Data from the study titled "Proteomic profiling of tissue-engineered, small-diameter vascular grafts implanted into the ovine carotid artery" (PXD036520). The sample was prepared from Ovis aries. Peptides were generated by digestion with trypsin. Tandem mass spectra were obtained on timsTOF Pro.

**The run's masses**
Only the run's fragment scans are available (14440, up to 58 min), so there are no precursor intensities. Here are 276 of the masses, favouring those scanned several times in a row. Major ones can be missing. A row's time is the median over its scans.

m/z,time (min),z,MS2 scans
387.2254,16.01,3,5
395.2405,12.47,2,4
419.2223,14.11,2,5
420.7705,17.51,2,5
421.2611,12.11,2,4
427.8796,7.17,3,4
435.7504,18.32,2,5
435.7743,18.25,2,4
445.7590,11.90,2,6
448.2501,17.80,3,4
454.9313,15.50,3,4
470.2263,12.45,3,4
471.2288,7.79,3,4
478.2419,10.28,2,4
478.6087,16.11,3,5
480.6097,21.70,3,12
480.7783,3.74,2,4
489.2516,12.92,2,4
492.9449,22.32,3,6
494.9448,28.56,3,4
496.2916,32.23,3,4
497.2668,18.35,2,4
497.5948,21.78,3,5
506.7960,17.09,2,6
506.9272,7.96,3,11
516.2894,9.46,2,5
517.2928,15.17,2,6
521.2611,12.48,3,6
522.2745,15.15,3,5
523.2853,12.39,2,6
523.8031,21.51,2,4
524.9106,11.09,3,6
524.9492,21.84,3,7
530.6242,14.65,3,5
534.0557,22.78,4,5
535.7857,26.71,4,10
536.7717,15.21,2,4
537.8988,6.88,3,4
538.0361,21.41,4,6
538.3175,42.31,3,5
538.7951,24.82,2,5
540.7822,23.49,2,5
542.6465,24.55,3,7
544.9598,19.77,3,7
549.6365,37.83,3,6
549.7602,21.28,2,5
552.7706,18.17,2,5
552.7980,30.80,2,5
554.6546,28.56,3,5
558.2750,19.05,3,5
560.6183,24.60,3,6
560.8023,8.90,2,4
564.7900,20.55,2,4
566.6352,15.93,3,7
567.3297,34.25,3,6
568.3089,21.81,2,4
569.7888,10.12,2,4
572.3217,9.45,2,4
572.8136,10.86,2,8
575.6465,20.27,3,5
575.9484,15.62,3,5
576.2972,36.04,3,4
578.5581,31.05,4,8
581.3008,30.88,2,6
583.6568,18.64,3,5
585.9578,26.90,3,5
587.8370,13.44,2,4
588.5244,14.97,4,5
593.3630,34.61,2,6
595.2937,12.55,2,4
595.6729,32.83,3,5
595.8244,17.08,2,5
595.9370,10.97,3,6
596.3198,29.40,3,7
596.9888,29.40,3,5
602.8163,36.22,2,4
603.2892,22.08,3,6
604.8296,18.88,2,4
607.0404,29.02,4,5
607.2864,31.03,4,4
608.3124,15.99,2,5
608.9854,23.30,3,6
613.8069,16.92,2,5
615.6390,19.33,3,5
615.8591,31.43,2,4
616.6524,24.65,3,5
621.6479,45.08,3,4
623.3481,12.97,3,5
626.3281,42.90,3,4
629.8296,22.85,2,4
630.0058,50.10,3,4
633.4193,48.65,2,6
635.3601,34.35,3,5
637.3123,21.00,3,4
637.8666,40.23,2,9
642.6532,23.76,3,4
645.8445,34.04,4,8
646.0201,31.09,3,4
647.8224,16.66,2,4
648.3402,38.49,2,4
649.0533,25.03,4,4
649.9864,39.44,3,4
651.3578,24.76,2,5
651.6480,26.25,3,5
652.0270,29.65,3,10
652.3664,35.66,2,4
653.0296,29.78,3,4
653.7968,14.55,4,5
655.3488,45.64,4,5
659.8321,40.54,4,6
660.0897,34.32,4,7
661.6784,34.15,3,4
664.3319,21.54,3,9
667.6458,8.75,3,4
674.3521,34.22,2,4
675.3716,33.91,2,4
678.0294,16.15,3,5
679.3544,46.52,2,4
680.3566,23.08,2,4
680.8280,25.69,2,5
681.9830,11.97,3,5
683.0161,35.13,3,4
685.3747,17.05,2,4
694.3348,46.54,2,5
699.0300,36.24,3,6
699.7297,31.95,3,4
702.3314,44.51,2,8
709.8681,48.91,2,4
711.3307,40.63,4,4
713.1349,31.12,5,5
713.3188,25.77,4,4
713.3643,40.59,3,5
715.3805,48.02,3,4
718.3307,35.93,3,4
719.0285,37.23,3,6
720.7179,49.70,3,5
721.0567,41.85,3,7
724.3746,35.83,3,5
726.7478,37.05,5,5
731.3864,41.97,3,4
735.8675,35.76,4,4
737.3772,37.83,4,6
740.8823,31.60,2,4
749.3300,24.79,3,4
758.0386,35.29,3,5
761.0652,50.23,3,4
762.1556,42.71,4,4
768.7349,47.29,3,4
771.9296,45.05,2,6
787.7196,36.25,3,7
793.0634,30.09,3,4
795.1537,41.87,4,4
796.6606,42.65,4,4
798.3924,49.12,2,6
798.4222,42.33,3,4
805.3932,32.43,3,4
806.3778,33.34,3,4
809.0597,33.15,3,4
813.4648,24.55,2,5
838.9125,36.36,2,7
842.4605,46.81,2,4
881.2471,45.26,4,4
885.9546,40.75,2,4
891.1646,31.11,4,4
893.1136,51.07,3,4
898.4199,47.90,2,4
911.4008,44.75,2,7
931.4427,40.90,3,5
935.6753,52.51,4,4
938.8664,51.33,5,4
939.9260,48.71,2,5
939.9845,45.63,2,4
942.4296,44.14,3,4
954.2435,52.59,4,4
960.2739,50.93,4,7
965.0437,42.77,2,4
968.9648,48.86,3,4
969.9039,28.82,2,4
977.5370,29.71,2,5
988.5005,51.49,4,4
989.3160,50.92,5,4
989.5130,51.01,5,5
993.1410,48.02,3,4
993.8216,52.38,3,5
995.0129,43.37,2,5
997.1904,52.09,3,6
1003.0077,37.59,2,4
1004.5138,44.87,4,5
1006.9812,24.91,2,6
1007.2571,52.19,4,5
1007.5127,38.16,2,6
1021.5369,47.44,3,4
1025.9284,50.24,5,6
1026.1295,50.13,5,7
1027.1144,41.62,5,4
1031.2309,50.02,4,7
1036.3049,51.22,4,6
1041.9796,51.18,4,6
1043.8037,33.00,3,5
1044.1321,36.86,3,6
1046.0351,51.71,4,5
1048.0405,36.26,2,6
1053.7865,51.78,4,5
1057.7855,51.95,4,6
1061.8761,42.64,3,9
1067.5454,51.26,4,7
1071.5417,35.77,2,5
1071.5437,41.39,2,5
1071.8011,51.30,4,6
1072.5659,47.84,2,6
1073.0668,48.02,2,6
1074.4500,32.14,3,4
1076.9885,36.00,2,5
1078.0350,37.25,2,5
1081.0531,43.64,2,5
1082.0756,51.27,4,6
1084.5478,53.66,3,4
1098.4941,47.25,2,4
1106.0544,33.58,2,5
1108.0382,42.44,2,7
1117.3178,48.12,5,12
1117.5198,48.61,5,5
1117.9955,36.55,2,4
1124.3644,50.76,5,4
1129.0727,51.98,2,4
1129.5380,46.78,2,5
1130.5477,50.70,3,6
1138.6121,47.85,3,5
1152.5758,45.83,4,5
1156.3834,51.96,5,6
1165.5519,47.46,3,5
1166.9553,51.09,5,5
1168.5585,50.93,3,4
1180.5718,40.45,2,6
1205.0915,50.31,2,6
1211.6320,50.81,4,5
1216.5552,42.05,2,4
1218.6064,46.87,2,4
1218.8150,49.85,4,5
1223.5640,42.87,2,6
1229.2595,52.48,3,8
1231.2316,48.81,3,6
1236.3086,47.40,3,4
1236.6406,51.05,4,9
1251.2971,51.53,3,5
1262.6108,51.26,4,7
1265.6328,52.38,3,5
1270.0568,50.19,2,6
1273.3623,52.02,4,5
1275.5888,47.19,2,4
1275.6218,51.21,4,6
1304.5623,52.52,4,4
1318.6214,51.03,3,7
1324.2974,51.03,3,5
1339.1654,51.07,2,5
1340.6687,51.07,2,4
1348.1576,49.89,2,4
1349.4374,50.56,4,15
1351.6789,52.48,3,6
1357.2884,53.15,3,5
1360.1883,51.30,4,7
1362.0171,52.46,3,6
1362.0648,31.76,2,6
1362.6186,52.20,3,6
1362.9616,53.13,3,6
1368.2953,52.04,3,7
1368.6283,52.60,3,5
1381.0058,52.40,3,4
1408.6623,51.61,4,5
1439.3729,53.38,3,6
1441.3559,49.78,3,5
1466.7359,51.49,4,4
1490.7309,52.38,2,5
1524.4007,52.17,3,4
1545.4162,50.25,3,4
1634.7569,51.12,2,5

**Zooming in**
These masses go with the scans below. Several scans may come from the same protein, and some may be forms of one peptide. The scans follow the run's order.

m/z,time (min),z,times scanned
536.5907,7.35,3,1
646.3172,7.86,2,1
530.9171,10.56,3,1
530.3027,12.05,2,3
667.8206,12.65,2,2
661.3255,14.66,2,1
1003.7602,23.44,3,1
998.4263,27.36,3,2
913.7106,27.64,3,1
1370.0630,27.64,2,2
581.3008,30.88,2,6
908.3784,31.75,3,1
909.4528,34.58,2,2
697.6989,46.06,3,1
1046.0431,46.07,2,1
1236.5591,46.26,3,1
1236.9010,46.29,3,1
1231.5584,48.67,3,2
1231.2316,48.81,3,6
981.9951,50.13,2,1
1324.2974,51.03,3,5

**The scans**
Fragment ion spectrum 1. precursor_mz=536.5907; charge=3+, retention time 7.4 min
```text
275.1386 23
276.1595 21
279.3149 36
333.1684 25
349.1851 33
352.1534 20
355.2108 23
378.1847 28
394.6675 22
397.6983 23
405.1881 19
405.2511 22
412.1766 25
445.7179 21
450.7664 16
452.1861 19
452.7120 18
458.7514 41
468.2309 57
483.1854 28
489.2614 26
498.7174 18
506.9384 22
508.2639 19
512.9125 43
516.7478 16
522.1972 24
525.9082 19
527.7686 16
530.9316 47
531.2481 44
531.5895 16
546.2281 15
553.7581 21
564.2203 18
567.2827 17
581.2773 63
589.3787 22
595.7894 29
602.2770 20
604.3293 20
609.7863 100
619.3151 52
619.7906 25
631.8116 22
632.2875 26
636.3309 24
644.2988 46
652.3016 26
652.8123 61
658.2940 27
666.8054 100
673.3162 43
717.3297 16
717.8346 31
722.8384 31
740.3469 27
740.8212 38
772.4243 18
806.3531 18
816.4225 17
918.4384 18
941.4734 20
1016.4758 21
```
Assigned peaks: y2 +EK = 276.1595; y6 = 673.3162; b7^2 = 468.2309; b8^2 +P = 516.7478; b9^2 +E = 581.2773; b10^2 +G = 609.7863; b11^2 +N = 666.8054; y9-NH3^2 = 527.7686; b7-NH3 = 918.4384; b11-NH3^2 = 658.2940
Leading candidate: C(cam)RGYREIPEGNEK [90%]
Protein: Cathepsin K (CTSK, A0AC11BD06)

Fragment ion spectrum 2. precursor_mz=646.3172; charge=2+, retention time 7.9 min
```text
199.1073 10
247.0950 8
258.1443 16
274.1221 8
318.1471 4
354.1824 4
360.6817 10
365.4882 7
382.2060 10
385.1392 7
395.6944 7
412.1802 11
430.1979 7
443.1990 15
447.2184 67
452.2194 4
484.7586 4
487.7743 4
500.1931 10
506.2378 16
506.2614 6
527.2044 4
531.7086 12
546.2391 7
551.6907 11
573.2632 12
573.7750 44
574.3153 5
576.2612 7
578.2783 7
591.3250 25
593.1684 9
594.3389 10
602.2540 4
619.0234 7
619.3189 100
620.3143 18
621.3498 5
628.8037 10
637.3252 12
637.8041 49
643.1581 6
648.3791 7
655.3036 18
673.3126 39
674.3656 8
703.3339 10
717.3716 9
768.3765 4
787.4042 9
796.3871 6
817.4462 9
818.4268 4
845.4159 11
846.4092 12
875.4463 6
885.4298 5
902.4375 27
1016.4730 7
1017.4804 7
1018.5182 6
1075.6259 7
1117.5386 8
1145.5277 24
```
Assigned peaks: y4 = 447.2184; y5 +E = 576.2612; y6 +P = 673.3126; b4 = 506.2378; b5 +I = 619.3189; b7 +PE = 845.4159; b8 +G = 902.4375; b9 +N = 1016.4730; b10 +E = 1145.5277; b10^2 = 573.2632; y2-H2O = 258.1443; y4-NH3 = 430.1979; y6-H2O = 655.3036; y7-H2O = 768.3765; a5 = 591.3250; parent-NH3^2 = 637.8041; b9 13C = 1017.4804
Leading candidate: GYREIPEGNEK [99%]
Protein: Cathepsin K (CTSK, A0AC11BD06)

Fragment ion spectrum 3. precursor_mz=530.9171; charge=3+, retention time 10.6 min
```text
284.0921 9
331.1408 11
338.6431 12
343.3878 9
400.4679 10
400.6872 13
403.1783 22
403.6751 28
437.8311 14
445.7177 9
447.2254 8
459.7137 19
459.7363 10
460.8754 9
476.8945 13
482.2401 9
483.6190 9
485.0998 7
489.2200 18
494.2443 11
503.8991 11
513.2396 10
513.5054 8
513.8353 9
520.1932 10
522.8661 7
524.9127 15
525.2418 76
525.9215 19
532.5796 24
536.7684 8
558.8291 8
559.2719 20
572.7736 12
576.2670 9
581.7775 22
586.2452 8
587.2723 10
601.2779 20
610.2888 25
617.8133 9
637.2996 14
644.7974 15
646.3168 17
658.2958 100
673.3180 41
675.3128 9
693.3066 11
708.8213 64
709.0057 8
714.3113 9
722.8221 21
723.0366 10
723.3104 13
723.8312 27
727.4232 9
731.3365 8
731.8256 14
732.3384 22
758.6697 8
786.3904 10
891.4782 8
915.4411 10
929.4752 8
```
Compared with scan 1, this peptide measures about 17.02 Da lighter. Shared peaks include that scan's y6. Moved by the same mass, divided by the ion's charge: scan 1's b7^2 to 459.7137, b9^2 to 572.7736, b10^2 to 601.2779, b11^2 to 658.2958.
Assigned peaks: y4 = 447.2254; y5 +E = 576.2670; y6 +P = 673.3180; y7 +I = 786.3904; y8 +E = 915.4411; y10^2 +YR = 617.8133; y11^2 +G = 646.3168; b4 = 520.1932; b6^2 +RE = 403.1783; b7^2 +I = 459.7137; b9^2 +PE = 572.7736; b10^2 +G = 601.2779; b11^2 +N = 658.2958; b12^2 +E = 722.8221; y11-H2O^2 = 637.2996; b12-NH3^2 = 714.3113; parent-H2O^3 = 524.9127; parent-NH3^3 = 525.2418
Leading candidate: C(pyrocam)RGYREIPEGNEK [70%]
Protein: Cathepsin K (CTSK, A0AC11BD06), if the peptide is right

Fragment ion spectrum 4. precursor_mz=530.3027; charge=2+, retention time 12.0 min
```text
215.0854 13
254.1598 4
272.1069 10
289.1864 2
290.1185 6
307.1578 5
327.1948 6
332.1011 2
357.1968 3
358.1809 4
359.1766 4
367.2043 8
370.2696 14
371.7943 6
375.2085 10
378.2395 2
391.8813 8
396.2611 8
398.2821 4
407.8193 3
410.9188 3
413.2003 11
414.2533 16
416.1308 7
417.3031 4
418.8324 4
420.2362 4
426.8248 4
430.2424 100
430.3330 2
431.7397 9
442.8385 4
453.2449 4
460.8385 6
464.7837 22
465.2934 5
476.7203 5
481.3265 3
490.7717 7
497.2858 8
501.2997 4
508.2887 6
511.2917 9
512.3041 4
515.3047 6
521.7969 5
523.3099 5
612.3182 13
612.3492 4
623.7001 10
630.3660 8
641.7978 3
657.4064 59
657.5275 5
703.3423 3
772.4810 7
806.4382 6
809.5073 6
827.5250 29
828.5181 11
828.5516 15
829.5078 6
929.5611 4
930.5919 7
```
Assigned peaks: y4 = 430.2424; y6 +KV = 657.4064; y9^2 +TGL = 464.7837; b3 +MTG = 290.1185; b6 +LKV = 630.3660; y8-H2O = 809.5073; b2-H2O = 215.0854; b3-H2O = 272.1069; int(KVPA) = 396.2611
Leading candidate: MTGLKVPASR [99%]
Protein: Cathepsin K (CTSK, A0AC11BD06)

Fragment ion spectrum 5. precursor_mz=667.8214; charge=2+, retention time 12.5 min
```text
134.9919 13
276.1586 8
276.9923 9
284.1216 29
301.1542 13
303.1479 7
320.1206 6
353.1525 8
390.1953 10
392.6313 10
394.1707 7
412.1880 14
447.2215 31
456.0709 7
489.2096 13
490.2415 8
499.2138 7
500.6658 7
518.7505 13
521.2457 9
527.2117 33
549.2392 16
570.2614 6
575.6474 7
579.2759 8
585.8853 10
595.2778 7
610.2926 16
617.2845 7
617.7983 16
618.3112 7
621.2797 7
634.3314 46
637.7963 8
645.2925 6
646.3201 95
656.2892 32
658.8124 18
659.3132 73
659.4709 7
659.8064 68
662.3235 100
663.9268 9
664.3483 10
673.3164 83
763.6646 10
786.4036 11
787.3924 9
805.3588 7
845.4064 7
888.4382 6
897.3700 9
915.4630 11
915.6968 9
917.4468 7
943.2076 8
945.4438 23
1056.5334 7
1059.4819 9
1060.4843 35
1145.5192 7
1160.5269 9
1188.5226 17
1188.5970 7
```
Relative to scan 2, this peptide measures about 43.01 Da heavier. The peaks in common include scan 2's y4 and y6. Shifted by that mass: scan 2's b4 to 549.2392, b5 to 662.3235, b7 to 888.4382, b8 to 945.4438, b9 to 1059.4819.
Assigned peaks: y2 +EK = 276.1586; y3 +N = 390.1953; y4 +G = 447.2215; y6 +PE = 673.3164; y7 +I = 786.4036; y10^2 +YRE = 617.7983; b4 = 549.2392; b5 +I = 662.3235; b7 +PE = 888.4382; b8 +G = 945.4438; b9 +N = 1059.4819; b10 +E = 1188.5226; y6-NH3 = 656.2892; b5-NH3 = 645.2925; b9-H2O^2 = 521.2457; a5 = 634.3314; a8 = 917.4468; a10 = 1160.5269; parent-H2O^2 = 658.8124; parent-NH3^2 = 659.3132; int(PEG) = 284.1216; int(PEGNE) = 527.2117
Leading candidate: (carb)-GYREIPEGNEK [85%]
Protein: Cathepsin K (CTSK, A0AC11BD06)

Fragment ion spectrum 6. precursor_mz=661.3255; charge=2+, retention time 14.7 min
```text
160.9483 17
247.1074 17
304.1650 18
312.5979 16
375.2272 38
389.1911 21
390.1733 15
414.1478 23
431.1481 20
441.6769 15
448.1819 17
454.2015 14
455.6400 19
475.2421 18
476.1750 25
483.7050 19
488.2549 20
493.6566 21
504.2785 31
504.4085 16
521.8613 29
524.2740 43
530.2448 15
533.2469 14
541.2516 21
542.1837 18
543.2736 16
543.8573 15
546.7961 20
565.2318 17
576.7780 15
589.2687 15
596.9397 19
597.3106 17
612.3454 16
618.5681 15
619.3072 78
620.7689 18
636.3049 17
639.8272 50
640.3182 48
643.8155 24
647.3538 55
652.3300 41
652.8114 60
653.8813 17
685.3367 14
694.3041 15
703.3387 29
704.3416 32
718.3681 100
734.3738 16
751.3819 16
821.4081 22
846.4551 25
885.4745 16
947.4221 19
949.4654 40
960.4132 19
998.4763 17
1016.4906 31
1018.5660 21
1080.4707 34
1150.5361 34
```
Assigned peaks: y4 = 504.2785; y5 +D = 619.3072; y6 +V = 718.3681; y7 +K = 846.4551; y9^2 +NS = 524.2740; b4 = 476.1750; b6 +KV = 703.3387; b8 +DE = 947.4221; b6-H2O = 685.3367; a2 = 247.1074; a4 = 448.1819; parent-H2O^2 = 652.3300; parent-NH3^2 = 652.8114
Leading candidate: (pyro)-QYNSKVDEISR [99%]
Protein: Cathepsin K (CTSK, A0AC11BD06)

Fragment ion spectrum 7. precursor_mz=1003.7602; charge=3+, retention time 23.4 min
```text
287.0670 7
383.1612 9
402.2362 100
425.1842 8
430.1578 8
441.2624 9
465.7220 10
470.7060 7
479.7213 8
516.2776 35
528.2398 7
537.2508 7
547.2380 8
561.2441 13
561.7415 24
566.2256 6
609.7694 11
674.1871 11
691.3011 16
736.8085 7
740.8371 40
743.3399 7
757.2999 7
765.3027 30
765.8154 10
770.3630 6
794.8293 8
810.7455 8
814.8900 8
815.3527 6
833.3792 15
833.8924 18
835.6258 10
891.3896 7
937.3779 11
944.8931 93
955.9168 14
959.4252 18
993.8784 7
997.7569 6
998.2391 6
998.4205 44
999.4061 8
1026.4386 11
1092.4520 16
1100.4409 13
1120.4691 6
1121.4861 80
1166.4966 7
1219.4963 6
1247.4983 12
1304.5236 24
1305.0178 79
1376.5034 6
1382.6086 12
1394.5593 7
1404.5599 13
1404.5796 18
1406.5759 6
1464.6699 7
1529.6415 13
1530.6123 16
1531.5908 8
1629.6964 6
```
Assigned peaks: y4 = 402.2362; y5 +N = 516.2776; y9 = 1100.4409; y13^2 = 765.3027; y16^2 +PYV = 944.8931; y17^2 +Y = 1026.4386; b4 = 441.2624; b9^2 = 479.7213; b10 +Y = 1121.4861; b10^2 = 561.2441; b11^2 +P = 609.7694; b12^2 +Y = 691.3011; b13^2 +V = 740.8371; b15^2 +GQ = 833.3792; b19^2 = 1092.4520; b21^2 +M(ox)Y = 1247.4983; b22^2 +N = 1304.5236; b9-H2O^2 = 470.7060; b24-H2O^2 = 1394.5593; parent-H2O^3 = 997.7569; int(GQDE) = 430.1578
Leading candidate: NRGIDSEDAYPYVGQDENC(cam)M(ox)YNPTGK [90%]
Protein: Cathepsin K (CTSK, A0AC11BD06)

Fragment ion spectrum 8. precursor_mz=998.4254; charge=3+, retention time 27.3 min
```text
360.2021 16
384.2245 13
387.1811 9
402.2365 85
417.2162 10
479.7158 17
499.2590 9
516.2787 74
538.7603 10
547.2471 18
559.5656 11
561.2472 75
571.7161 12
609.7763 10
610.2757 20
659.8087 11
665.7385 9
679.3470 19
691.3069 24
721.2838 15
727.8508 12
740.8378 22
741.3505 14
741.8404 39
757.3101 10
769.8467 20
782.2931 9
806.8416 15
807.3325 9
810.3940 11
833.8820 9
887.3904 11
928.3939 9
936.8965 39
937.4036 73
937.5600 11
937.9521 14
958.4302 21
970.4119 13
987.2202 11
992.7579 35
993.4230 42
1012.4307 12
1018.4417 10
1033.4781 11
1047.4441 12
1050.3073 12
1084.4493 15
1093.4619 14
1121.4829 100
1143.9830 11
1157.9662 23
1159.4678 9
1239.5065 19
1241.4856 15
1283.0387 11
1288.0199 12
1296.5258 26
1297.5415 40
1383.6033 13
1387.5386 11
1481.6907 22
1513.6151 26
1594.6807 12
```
Compared with scan 7, this peptide measures about 16.00 Da lighter. The peaks in common include that scan's b9^2, b10, b10^2, b11^2, b12^2, b13^2, y4 and y5. Moved by the same mass, divided by the ion's charge: scan 7's b21^2 to 1239.5065, b22^2 to 1296.5258, y9 to 1084.4493, y13^2 to 757.3101, y16^2 to 936.8965.
Assigned peaks: y4 = 402.2365; y5 +N = 516.2787; y6 +Y = 679.3470; y7 +M = 810.3940; y8 +C(cam) = 970.4119; y9 +N = 1084.4493; y13 = 1513.6151; y13^2 = 757.3101; y14^2 +V = 806.8416; y16^2 +PY = 936.8965; y17^2 +Y = 1018.4417; b8 = 887.3904; b9 +A = 958.4302; b9^2 = 479.7158; b10 +Y = 1121.4829; b10^2 = 561.2472; b11^2 +P = 609.7763; b12^2 +Y = 691.3069; b13^2 +V = 740.8378; b18^2 = 1012.4307; b20^2 +C(cam)M = 1157.9662; b21^2 +Y = 1239.5065; b22^2 +N = 1296.5258; y4-H2O = 384.2245; y5-NH3 = 499.2590; y14-H2O = 1594.6807; y16-NH3^2 = 928.3939; b22-NH3^2 = 1288.0199; parent-NH3^3 = 992.7579; int(PYVG) = 417.2162; y16^2 13C = 937.4036
Leading candidate: NRGIDSEDAYPYVGQDENC(cam)MYNPTGK [90%]
Protein: Cathepsin K (CTSK, A0AC11BD06)

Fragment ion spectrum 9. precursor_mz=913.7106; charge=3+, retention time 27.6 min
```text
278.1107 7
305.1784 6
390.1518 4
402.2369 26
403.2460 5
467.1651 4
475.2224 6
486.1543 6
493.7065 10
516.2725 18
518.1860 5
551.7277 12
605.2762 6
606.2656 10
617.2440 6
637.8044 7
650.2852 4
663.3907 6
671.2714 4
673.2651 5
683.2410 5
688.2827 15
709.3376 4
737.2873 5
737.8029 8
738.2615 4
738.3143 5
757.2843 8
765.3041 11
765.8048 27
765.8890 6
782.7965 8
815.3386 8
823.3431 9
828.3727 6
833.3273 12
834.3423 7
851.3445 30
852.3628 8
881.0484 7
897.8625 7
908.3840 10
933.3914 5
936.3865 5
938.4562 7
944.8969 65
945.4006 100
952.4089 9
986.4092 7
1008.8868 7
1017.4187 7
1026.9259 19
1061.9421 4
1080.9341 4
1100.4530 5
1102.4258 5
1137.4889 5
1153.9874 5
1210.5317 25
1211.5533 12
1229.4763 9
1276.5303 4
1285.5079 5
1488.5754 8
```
Against scan 7, this peptide measures about 270.15 Da lighter. The peaks in common include scan 7's y4, y5, y9, y13^2 and y16^2. Moved by the same mass: scan 7's b10 to 851.3445 (b8 here).
Assigned peaks: y3 +TGK = 305.1784; y4 +P = 402.2369; y5 +N = 516.2725; y8 +C(cam)M(ox)Y = 986.4092; y8^2 = 493.7065; y9 +N = 1100.4530; y10 +E = 1229.4763; y13^2 +GQD = 765.3041; y16^2 +PYV = 944.8969; y18^2 +AY = 1061.9421; b6 = 617.2440; b7 +A = 688.2827; b8 +Y = 851.3445; b11 +PYV = 1210.5317; y16-NH3^2 = 936.3865; y17-H2O^2 = 1017.4187; b8-H2O = 833.3273; a8 = 823.3431; y16^2 13C = 945.4006
Leading candidate: GIDSEDAYPYVGQDENC(cam)M(ox)YNPTGK [90%]
Protein: Cathepsin K (CTSK, A0AC11BD06)

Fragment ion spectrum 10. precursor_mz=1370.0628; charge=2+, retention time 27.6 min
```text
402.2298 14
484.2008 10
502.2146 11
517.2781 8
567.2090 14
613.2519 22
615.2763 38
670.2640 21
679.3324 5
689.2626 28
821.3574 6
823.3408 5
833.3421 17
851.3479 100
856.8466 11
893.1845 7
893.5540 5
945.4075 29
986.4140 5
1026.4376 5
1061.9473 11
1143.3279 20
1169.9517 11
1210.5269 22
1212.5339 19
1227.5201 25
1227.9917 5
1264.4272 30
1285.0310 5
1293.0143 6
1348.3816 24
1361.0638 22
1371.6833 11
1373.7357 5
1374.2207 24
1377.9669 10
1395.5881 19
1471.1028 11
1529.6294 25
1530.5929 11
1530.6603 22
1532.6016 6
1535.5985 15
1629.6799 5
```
Same neutral mass as scan 9, in a different charge state and at about the same time. Recurring here: scan 9's b8, b11, y4, y8 and y18^2.
Assigned peaks: y4 = 402.2298; y6 +YN = 679.3324; y8 +C(cam)M(ox) = 986.4140; y13 = 1529.6294; y17^2 = 1026.4376; y18^2 +A = 1061.9473; y21^2 +SED = 1227.5201; y22^2 +D = 1285.0310; b5 = 502.2146; b8 +DAY = 851.3479; b11 +PYV = 1210.5269; b13 +GQ = 1395.5881; b5-H2O = 484.2008; b7-H2O = 670.2640; b8-H2O = 833.3421; parent-H2O^2 = 1361.0638
Leading candidate: GIDSEDAYPYVGQDENC(cam)M(ox)YNPTGK [90%]
Protein: Cathepsin K (CTSK, A0AC11BD06)

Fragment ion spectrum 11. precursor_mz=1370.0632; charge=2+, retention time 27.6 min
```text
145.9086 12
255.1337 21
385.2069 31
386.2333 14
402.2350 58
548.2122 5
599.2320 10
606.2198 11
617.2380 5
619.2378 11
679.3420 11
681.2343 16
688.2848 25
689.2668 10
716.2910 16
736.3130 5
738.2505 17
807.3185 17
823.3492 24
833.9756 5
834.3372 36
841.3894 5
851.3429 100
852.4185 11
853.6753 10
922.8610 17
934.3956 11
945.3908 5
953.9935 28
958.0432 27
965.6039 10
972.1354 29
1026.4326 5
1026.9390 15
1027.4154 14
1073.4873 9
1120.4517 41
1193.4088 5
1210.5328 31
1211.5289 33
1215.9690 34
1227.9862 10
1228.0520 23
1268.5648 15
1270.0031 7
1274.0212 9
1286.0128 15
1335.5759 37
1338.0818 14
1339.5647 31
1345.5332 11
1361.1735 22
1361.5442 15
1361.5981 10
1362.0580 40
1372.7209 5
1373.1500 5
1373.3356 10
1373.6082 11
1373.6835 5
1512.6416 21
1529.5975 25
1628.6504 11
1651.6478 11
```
Same precursor as scan 10 and at about the same time. Shared peaks include that scan's b8, b11, y4, y6, y13 and y17^2.
Assigned peaks: y4 = 402.2350; y6 +YN = 679.3420; y13 = 1529.5975; y14 +V = 1628.6504; y17^2 +YPY = 1026.4326; b6 = 617.2380; b7 +A = 688.2848; b8 +Y = 851.3429; b11 +PYV = 1210.5328; y4-NH3 = 385.2069; b6-H2O = 599.2320; a8 = 823.3492; parent-NH3^2 = 1361.5442; b11 13C = 1211.5289
Leading candidate: GIDSEDAYPYVGQDENC(cam)M(ox)YNPTGK [90%]
Protein: Cathepsin K (CTSK, A0AC11BD06)

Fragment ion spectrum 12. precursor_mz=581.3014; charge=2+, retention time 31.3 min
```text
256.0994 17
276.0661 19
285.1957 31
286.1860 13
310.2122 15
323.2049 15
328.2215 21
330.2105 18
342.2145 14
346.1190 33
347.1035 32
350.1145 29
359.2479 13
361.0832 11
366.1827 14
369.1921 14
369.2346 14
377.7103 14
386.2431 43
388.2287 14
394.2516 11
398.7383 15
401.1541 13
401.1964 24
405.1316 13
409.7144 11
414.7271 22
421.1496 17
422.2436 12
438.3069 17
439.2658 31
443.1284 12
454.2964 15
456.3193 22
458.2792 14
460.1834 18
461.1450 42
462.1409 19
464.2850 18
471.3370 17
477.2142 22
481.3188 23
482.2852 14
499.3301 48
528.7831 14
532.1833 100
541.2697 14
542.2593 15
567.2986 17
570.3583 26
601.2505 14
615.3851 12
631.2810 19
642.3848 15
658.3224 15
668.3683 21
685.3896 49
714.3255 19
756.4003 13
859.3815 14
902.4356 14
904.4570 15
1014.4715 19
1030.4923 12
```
Assigned peaks: y4 = 477.2142; b2 +K(carb)I = 285.1957; b3 +T = 386.2431; b4 +I = 499.3301; b5 +A = 570.3583; b6 +D = 685.3896; b8 +C(cam)G = 902.4356; b9 +Q = 1030.4923; y4-NH3 = 460.1834; y8-H2O = 859.3815; b4-H2O = 481.3188; b6-NH3 = 668.3683; int(ITI-H2O) = 310.2122; int(ITI) = 328.2215; int(C(cam)GQ) = 346.1190; int(ADC(cam)) = 347.1035; int(DC(cam)GQ) = 461.1450
Leading candidate: K(carb)ITIADC(cam)GQI [45%] / (carb)-KITIADC(cam)GQI [45%]
Localization is not certain.
Protein: Peptidylprolyl isomerase A (PPIA, A0AC11ASR1)

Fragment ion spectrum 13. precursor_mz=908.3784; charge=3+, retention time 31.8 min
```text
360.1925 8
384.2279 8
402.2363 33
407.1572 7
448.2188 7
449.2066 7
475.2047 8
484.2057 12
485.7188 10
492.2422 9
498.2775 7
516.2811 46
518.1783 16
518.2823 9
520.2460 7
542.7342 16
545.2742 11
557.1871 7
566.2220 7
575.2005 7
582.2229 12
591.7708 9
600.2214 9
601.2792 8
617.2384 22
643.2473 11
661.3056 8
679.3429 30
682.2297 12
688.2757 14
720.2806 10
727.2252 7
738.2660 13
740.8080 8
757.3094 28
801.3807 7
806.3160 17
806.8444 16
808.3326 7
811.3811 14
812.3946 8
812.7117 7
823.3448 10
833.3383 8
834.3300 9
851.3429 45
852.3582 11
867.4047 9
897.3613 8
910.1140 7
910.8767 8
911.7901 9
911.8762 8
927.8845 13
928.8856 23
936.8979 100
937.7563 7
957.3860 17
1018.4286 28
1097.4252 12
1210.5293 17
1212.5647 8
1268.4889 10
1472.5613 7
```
Relative to scan 9, this peptide measures about 16.00 Da lighter. The peaks in common include scan 9's b6, b7, b8, b11, y4 and y5. Shifted by that mass, divided by the ion's charge: scan 9's y8^2 to 485.7188, y13^2 to 757.3094, y16^2 to 936.8979.
Assigned peaks: y4 = 402.2363; y5 +N = 516.2811; y6 +Y = 679.3429; y8^2 +C(cam)M = 485.7188; y9^2 +N = 542.7342; y13^2 = 757.3094; y14^2 +V = 806.8444; y16^2 +PY = 936.8979; y17^2 +Y = 1018.4286; b6 = 617.2384; b7 +A = 688.2757; b8 +Y = 851.3429; b11 +PYV = 1210.5293; y4-H2O = 384.2279; y12-NH3^2 = 720.2806; y16-H2O^2 = 927.8845; y22-NH3^2 = 1268.4889; b5-H2O = 484.2057; b8-H2O = 833.3383; a8 = 823.3448; int(PYV) = 360.1925; int(YVGQ) = 448.2188; int(PYVGQ) = 545.2742
Leading candidate: GIDSEDAYPYVGQDENC(cam)MYNPTGK [90%]
Protein: Cathepsin K (CTSK, A0AC11BD06)

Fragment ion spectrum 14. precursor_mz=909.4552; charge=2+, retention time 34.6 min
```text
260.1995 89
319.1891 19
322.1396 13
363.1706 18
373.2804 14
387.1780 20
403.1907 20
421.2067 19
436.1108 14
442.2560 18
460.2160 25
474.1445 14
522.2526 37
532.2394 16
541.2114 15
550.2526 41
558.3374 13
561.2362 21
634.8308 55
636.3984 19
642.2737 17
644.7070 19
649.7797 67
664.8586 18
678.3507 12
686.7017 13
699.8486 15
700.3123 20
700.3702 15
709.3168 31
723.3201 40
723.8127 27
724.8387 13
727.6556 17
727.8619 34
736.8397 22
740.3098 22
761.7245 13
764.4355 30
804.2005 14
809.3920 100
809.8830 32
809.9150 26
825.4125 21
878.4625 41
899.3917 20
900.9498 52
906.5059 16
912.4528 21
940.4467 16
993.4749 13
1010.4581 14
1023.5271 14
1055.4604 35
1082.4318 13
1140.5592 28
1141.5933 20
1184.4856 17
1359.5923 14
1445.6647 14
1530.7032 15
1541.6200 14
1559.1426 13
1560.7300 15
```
Assigned peaks: y2 +LK = 260.1995; y3 +I = 373.2804; y7 = 878.4625; y8 +D = 993.4749; y9 +F = 1140.5592; y10^2 +K = 634.8308; y12^2 +GE = 727.8619; y13^2 +Y = 809.3920; b4 = 421.2067; b5 +E = 550.2526; b6 +K = 678.3507; b7 +F = 825.4125; b8 +D = 940.4467; b9 +D = 1055.4604; b11^2 +EN = 649.7797; b12^2 +F = 723.3201; b4-H2O = 403.1907; b5-H2O = 532.2394; a5 = 522.2526; a8 = 912.4528; parent-NH3^2 = 900.9498; int(DDEN) = 474.1445
Leading candidate: SIYGEKFDDENFILK [99%]
Protein: Peptidylprolyl isomerase A (PPIA, A0AC11ASR1)

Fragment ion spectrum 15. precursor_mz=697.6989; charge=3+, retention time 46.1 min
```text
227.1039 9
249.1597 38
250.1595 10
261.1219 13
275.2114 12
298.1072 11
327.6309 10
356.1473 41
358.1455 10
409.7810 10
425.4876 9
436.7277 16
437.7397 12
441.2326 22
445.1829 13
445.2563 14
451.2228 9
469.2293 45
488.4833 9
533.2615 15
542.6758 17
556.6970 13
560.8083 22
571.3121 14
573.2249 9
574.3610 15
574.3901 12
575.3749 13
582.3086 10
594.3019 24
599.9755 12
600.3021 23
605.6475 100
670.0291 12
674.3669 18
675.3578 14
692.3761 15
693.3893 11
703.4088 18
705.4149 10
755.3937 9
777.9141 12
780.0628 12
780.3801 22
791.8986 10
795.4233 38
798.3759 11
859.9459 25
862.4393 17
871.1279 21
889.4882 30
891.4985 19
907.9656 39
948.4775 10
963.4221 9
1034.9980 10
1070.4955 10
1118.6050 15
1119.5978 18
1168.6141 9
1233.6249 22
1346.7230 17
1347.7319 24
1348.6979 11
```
Assigned peaks: y2 +KK = 275.2114; y4 +LW = 574.3610; y5 +E = 703.4088; y6 +W = 889.4882; y6^2 = 445.2563; y8 +TQ = 1118.6050; y9 +D = 1233.6249; y10 +L = 1346.7230; y14^2 = 907.9656; y14^3 = 605.6475; a2 = 249.1597; y10 13C = 1347.7319
Leading candidate: LYPEEILDTQWELWKK [99%]
Protein: Cathepsin K (CTSK, A0AC11BD06)

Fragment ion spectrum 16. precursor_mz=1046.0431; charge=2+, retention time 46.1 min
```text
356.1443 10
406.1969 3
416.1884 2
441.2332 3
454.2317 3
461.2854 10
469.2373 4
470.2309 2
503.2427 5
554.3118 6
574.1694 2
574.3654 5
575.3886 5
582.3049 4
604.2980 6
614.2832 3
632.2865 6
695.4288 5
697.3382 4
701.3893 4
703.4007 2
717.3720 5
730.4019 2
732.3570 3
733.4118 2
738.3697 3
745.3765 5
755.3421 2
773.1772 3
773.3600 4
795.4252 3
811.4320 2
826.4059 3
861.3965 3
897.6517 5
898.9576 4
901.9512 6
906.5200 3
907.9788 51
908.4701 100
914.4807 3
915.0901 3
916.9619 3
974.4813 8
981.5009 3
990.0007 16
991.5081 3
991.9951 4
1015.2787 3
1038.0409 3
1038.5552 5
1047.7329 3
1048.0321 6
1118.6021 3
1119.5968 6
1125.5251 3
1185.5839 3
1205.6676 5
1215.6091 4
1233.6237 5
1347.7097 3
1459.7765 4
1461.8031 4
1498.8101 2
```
The same neutral mass as scan 15, in a different charge state and at about the same time. Shared peaks include that scan's y4, y5, y8, y9 and y14^2.
Assigned peaks: y3 +WKK = 461.2854; y4 +L = 574.3654; y5 +E = 703.4007; y8 +TQW = 1118.6021; y9 +D = 1233.6237; y11 +IL = 1459.7765; y11^2 = 730.4019; y14^2 +PEE = 907.9788; b4 = 503.2427; b5 +E = 632.2865; b6 +I = 745.3765; y9-H2O = 1215.6091; y14-H2O^2 = 898.9576; b5-H2O = 614.2832; b10-NH3 = 1185.5839; a5 = 604.2980; int(PEE) = 356.1443; int(TQW) = 416.1884; int(PEEILD) = 697.3382
Leading candidate: LYPEEILDTQWELWKK [99%]
Protein: Cathepsin K (CTSK, A0AC11BD06)

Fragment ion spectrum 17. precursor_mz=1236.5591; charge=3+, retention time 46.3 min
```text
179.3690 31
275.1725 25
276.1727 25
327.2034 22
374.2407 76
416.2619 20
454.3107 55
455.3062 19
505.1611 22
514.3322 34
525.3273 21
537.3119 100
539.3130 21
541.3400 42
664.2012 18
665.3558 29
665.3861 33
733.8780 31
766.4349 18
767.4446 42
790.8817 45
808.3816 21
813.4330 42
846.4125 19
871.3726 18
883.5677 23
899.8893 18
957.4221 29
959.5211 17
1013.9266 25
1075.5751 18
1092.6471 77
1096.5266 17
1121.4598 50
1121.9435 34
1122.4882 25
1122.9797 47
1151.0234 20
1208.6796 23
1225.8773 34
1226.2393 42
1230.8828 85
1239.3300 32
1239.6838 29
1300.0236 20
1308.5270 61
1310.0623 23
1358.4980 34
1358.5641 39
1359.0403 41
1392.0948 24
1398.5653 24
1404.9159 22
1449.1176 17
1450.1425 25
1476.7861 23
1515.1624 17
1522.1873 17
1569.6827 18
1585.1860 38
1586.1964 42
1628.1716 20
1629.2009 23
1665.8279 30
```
Assigned peaks: y2 +QK = 275.1725; y3 +V = 374.2407; y4 +Y = 537.3119; y5 +Q = 665.3558; y20^2 = 1121.4598; y23^2 +DC(cam)V = 1308.5270; b4 = 454.3107; b5 +S = 541.3400; b7 +PQ = 766.4349; b10 +NLV = 1092.6471; y23-NH3^2 = 1300.0236; b15-NH3 = 1665.8279; parent-NH3^3 = 1230.8828; int(NLV) = 327.2034
Leading candidate: LLNLSPQNLVDC(cam)VSENDGC(cam)GGGYM(ox)TNAFQYVQK [90%]
Protein: Cathepsin K (CTSK, A0AC11BD06)

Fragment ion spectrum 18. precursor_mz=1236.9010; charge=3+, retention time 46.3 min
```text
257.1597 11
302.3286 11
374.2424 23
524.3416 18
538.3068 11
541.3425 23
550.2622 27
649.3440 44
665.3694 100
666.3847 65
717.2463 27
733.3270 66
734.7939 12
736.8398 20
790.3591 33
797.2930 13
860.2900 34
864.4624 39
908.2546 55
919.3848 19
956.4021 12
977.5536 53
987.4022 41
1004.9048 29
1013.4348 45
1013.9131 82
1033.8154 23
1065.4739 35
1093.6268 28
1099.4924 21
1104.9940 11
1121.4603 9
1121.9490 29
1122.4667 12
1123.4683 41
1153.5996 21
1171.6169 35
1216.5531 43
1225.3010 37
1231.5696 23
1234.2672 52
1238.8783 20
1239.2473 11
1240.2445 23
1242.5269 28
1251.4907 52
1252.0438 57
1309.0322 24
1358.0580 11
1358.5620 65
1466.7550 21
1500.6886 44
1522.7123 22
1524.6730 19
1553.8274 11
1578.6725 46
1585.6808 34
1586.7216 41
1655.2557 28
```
Assigned peaks: y3 +VQK = 374.2424; y5 +QY = 665.3694; y13 = 1522.7123; y14^2 +G = 790.3591; y17^2 +DGC(cam) = 956.4021; y18^2 +N = 1013.4348; y20^2 +SE = 1121.4603; y24^2 = 1358.0580; b5 = 541.3425; b13 = 1466.7550; b14 +S = 1553.8274; y18-NH3^2 = 1004.9048; y22-NH3^2 = 1242.5269; y24^2 13C = 1358.5620
Leading candidate: LLNLSPQNLVDC(cam)VSENDGC(cam)GGGYM(ox)TNAFQYVQK via the M+1 peak [40%] / LLNLSPQNLVDC(cam)VSEN(deam)DGC(cam)GGGYM(ox)TNAFQYVQK [25%] / LLNLSPQN(deam)LVDC(cam)VSENDGC(cam)GGGYM(ox)TNAFQYVQK [5%]
Protein: Cathepsin K (CTSK, A0AC11BD06), if the peptide is right

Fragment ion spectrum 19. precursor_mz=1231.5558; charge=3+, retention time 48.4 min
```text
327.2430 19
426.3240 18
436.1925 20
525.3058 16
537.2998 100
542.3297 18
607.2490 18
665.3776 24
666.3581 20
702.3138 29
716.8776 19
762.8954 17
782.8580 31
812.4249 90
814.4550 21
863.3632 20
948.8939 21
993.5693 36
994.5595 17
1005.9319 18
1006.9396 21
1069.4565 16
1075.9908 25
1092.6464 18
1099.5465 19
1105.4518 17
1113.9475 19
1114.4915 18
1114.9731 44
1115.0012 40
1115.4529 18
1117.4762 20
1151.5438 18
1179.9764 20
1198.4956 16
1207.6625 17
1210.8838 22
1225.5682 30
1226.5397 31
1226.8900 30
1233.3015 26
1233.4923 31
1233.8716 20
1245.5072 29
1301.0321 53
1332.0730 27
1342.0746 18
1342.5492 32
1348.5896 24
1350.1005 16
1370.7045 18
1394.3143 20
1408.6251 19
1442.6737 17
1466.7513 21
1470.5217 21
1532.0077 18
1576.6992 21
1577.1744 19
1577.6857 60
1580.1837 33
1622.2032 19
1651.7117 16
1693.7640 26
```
Assigned peaks: y4 = 537.2998; y6 +FQ = 812.4249; y9 +TN(deam)A = 1099.5465; y14^2 = 782.8580; y17^2 +DGC(cam) = 948.8939; y18^2 +N = 1005.9319; y20^2 +SE = 1113.9475; y23^2 +DC(cam)V = 1301.0321; y28^2 = 1576.6992; b9 = 993.5693; b10 +V = 1092.6464; b11 +D = 1207.6625; b13 +C(cam)V = 1466.7513; y20-NH3^2 = 1105.4518; parent-H2O^3 = 1225.5682
Leading candidate: LLNLSPQNLVDC(cam)VSENDGC(cam)GGGYMTN(deam)AFQYVQK [35%]
Protein: Cathepsin K (CTSK, A0AC11BD06), if the peptide is right

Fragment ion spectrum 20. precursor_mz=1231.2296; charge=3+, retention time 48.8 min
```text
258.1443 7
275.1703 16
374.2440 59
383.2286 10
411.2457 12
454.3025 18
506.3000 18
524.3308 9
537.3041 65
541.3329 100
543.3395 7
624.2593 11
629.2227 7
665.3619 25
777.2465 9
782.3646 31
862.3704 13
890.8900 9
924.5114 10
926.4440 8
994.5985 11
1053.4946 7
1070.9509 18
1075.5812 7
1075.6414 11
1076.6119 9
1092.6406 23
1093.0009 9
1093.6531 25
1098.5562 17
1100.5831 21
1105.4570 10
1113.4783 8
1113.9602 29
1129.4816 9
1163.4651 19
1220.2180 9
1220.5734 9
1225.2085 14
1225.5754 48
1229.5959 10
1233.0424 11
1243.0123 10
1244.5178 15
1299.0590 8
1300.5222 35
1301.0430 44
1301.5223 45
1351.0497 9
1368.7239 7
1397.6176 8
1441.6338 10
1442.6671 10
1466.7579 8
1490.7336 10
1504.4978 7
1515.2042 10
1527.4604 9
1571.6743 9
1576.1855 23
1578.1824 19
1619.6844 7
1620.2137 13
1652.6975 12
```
Against scan 17, the neutral mass is about 15.99 Da lighter. Recurring here: scan 17's b4, b5, b10, y2, y3, y4 and y5. Moved by the same mass, divided by the ion's charge: that scan's y20^2 to 1113.4783, y23^2 to 1300.5222.
Assigned peaks: y2 +QK = 275.1703; y3 +V = 374.2440; y4 +Y = 537.3041; y5 +Q = 665.3619; y9 = 1098.5562; y10 +M = 1229.5959; y14^2 = 782.3646; y15^2 +C(cam) = 862.3704; y16^2 +G = 890.8900; y20^2 = 1113.4783; y22^2 +C(cam)V = 1243.0123; y23^2 +D = 1300.5222; y28^2 = 1576.1855; y29^2 +S = 1619.6844; b4 = 454.3025; b5 +S = 541.3329; b10 = 1092.6406; b13 +DC(cam)V = 1466.7579; y2-NH3 = 258.1443; b10 13C = 1093.6531
Leading candidate: LLNLSPQNLVDC(cam)VSENDGC(cam)GGGYMTNAFQYVQK [90%]
Protein: Cathepsin K (CTSK, A0AC11BD06)

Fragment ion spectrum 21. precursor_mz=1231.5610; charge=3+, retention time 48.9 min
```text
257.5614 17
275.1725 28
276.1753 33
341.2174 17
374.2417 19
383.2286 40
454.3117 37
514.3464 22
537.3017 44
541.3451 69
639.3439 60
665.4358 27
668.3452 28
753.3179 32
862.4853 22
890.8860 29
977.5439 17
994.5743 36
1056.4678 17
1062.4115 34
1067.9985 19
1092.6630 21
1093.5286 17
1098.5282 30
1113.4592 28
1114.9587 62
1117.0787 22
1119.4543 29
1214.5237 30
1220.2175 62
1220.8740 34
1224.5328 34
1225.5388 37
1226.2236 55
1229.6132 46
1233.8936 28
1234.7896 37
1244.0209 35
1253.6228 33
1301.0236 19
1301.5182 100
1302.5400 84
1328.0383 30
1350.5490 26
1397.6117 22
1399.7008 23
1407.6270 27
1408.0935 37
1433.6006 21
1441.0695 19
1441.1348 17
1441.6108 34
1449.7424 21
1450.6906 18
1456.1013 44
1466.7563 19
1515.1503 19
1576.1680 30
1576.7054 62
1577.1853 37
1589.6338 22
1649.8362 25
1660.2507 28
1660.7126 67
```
Assigned peaks: y2 +QK = 275.1725; y3 +V = 374.2417; y4 +Y = 537.3017; y10 = 1229.6132; y16^2 = 890.8860; y23^2 = 1301.0236; y24^2 +V = 1350.5490; b3 +LLN = 341.2174; b5 +LS = 541.3451; b10 = 1092.6630; b13 +DC(cam)V = 1466.7563; b8-H2O = 862.4853; b13-NH3 = 1449.7424; parent-H2O^3 = 1225.5388
Leading candidate: LLNLSPQNLVDC(cam)VSEN(deam)DGC(cam)GGGYMTNAFQYVQK [40%] / LLNLSPQN(deam)LVDC(cam)VSENDGC(cam)GGGYMTNAFQYVQK [20%] / LLNLSPQ(deam)NLVDC(cam)VSENDGC(cam)GGGYMTNAFQYVQK [15%]
Localization is not certain.
Protein: Cathepsin K (CTSK, A0AC11BD06), if the peptide is right

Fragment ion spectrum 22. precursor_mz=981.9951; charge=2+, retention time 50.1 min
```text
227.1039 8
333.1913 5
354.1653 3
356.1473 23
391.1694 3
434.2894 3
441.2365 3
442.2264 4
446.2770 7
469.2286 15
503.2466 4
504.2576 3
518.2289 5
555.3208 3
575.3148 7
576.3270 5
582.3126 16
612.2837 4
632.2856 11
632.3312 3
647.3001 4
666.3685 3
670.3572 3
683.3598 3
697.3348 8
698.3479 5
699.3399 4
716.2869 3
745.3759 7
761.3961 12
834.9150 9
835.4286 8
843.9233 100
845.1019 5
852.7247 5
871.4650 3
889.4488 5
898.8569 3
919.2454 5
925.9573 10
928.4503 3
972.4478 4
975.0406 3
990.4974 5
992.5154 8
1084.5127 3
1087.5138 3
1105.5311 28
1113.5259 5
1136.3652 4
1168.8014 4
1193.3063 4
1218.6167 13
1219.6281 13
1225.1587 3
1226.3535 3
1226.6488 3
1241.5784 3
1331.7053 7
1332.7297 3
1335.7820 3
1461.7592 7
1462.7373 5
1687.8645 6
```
Against scan 16, this peptide measures about 128.10 Da lighter. The peaks in common include scan 16's b4, b5 and b6. Moved by the same mass: that scan's y3 to 333.1913 (y2 here), y4 to 446.2770 (y3 here), y5 to 575.3148 (y4 here), y8 to 990.4974 (y7 here), y9 to 1105.5311 (y8 here).
Assigned peaks: y2 +WK = 333.1913; y3 +L = 446.2770; y4 +E = 575.3148; y5 +W = 761.3961; y6 +Q = 889.4488; y7 +T = 990.4974; y8 +D = 1105.5311; y9 +L = 1218.6167; y10 +I = 1331.7053; y13^2 +PEE = 843.9233; b4 = 503.2466; b5 +E = 632.2856; b6 +I = 745.3759; y8-H2O = 1087.5138; y13-H2O^2 = 834.9150; int(PE) = 227.1039; int(PEE) = 356.1473; int(PEEI) = 469.2286; int(PEEIL) = 582.3126; int(PEEILD) = 697.3348; y9 13C = 1219.6281
Leading candidate: LYPEEILDTQWELWK [99%]
Protein: Cathepsin K (CTSK, A0AC11BD06)

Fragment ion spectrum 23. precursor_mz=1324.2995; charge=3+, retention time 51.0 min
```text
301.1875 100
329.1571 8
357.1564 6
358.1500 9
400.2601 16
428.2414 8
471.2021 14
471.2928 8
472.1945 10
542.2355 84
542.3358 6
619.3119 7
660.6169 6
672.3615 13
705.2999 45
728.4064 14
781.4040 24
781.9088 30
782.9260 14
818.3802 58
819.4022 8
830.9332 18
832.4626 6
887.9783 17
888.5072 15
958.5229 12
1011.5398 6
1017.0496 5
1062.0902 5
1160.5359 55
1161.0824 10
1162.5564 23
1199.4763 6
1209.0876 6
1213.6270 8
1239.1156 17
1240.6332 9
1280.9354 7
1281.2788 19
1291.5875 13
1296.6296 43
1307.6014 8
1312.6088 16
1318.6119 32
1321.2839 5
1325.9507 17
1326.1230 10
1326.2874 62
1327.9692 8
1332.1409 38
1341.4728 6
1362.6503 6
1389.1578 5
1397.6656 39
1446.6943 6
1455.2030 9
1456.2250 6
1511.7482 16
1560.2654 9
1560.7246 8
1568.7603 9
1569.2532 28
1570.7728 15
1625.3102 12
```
Assigned peaks: none made
Leading candidate: unassigned

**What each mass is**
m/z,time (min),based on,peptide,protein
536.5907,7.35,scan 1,C(cam)RGYREIPEGNEK,CTSK
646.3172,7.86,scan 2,GYREIPEGNEK,CTSK
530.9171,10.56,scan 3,C(pyrocam)RGYREIPEGNEK (uncertain),"CTSK, if the peptide is right"
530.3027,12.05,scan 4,MTGLKVPASR,CTSK
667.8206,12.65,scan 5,(carb)-GYREIPEGNEK,CTSK
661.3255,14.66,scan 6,(pyro)-QYNSKVDEISR,CTSK
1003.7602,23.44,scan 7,NRGIDSEDAYPYVGQDENC(cam)M(ox)YNPTGK,CTSK
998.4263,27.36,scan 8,NRGIDSEDAYPYVGQDENC(cam)MYNPTGK,CTSK
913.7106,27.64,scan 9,GIDSEDAYPYVGQDENC(cam)M(ox)YNPTGK,CTSK
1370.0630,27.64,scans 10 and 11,GIDSEDAYPYVGQDENC(cam)M(ox)YNPTGK,CTSK
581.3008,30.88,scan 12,K(carb)ITIADC(cam)GQI (site uncertain),PPIA
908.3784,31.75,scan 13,GIDSEDAYPYVGQDENC(cam)MYNPTGK,CTSK
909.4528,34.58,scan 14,SIYGEKFDDENFILK,PPIA
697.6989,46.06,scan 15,LYPEEILDTQWELWKK,CTSK
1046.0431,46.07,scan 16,LYPEEILDTQWELWKK,CTSK
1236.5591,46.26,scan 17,LLNLSPQNLVDC(cam)VSENDGC(cam)GGGYM(ox)TNAFQYVQK,CTSK
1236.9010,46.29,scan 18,LLNLSPQNLVDC(cam)VSENDGC(cam)GGGYM(ox)TNAFQYVQK via the M+1 peak (only a guess),"CTSK, if the peptide is right"
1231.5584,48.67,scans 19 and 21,LLNLSPQNLVDC(cam)VSEN(deam)DGC(cam)GGGYMTNAFQYVQK (only a guess),"CTSK, if the peptide is right"
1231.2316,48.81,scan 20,LLNLSPQNLVDC(cam)VSENDGC(cam)GGGYMTNAFQYVQK,CTSK
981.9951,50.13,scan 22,LYPEEILDTQWELWK,CTSK
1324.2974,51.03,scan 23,unknown,-

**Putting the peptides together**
- Scans 1, 2, 4, 5, 6, 7, 8, 9, 10, 11, 13, 15, 16, 17, 20 and 22: 9 peptides of Cathepsin K (CTSK, A0AC11BD06). These scans cover residues 17-32, 37-47, 91-100, 160-218 and 222-234 of its 330 residues. Scans 3, 18, 19 and 21 may belong here too.
- Scans 12 and 14: 2 peptides of Peptidylprolyl isomerase A (PPIA, A0AC11ASR1). These scans cover residues 77-91 and 155-164 of its 164 residues.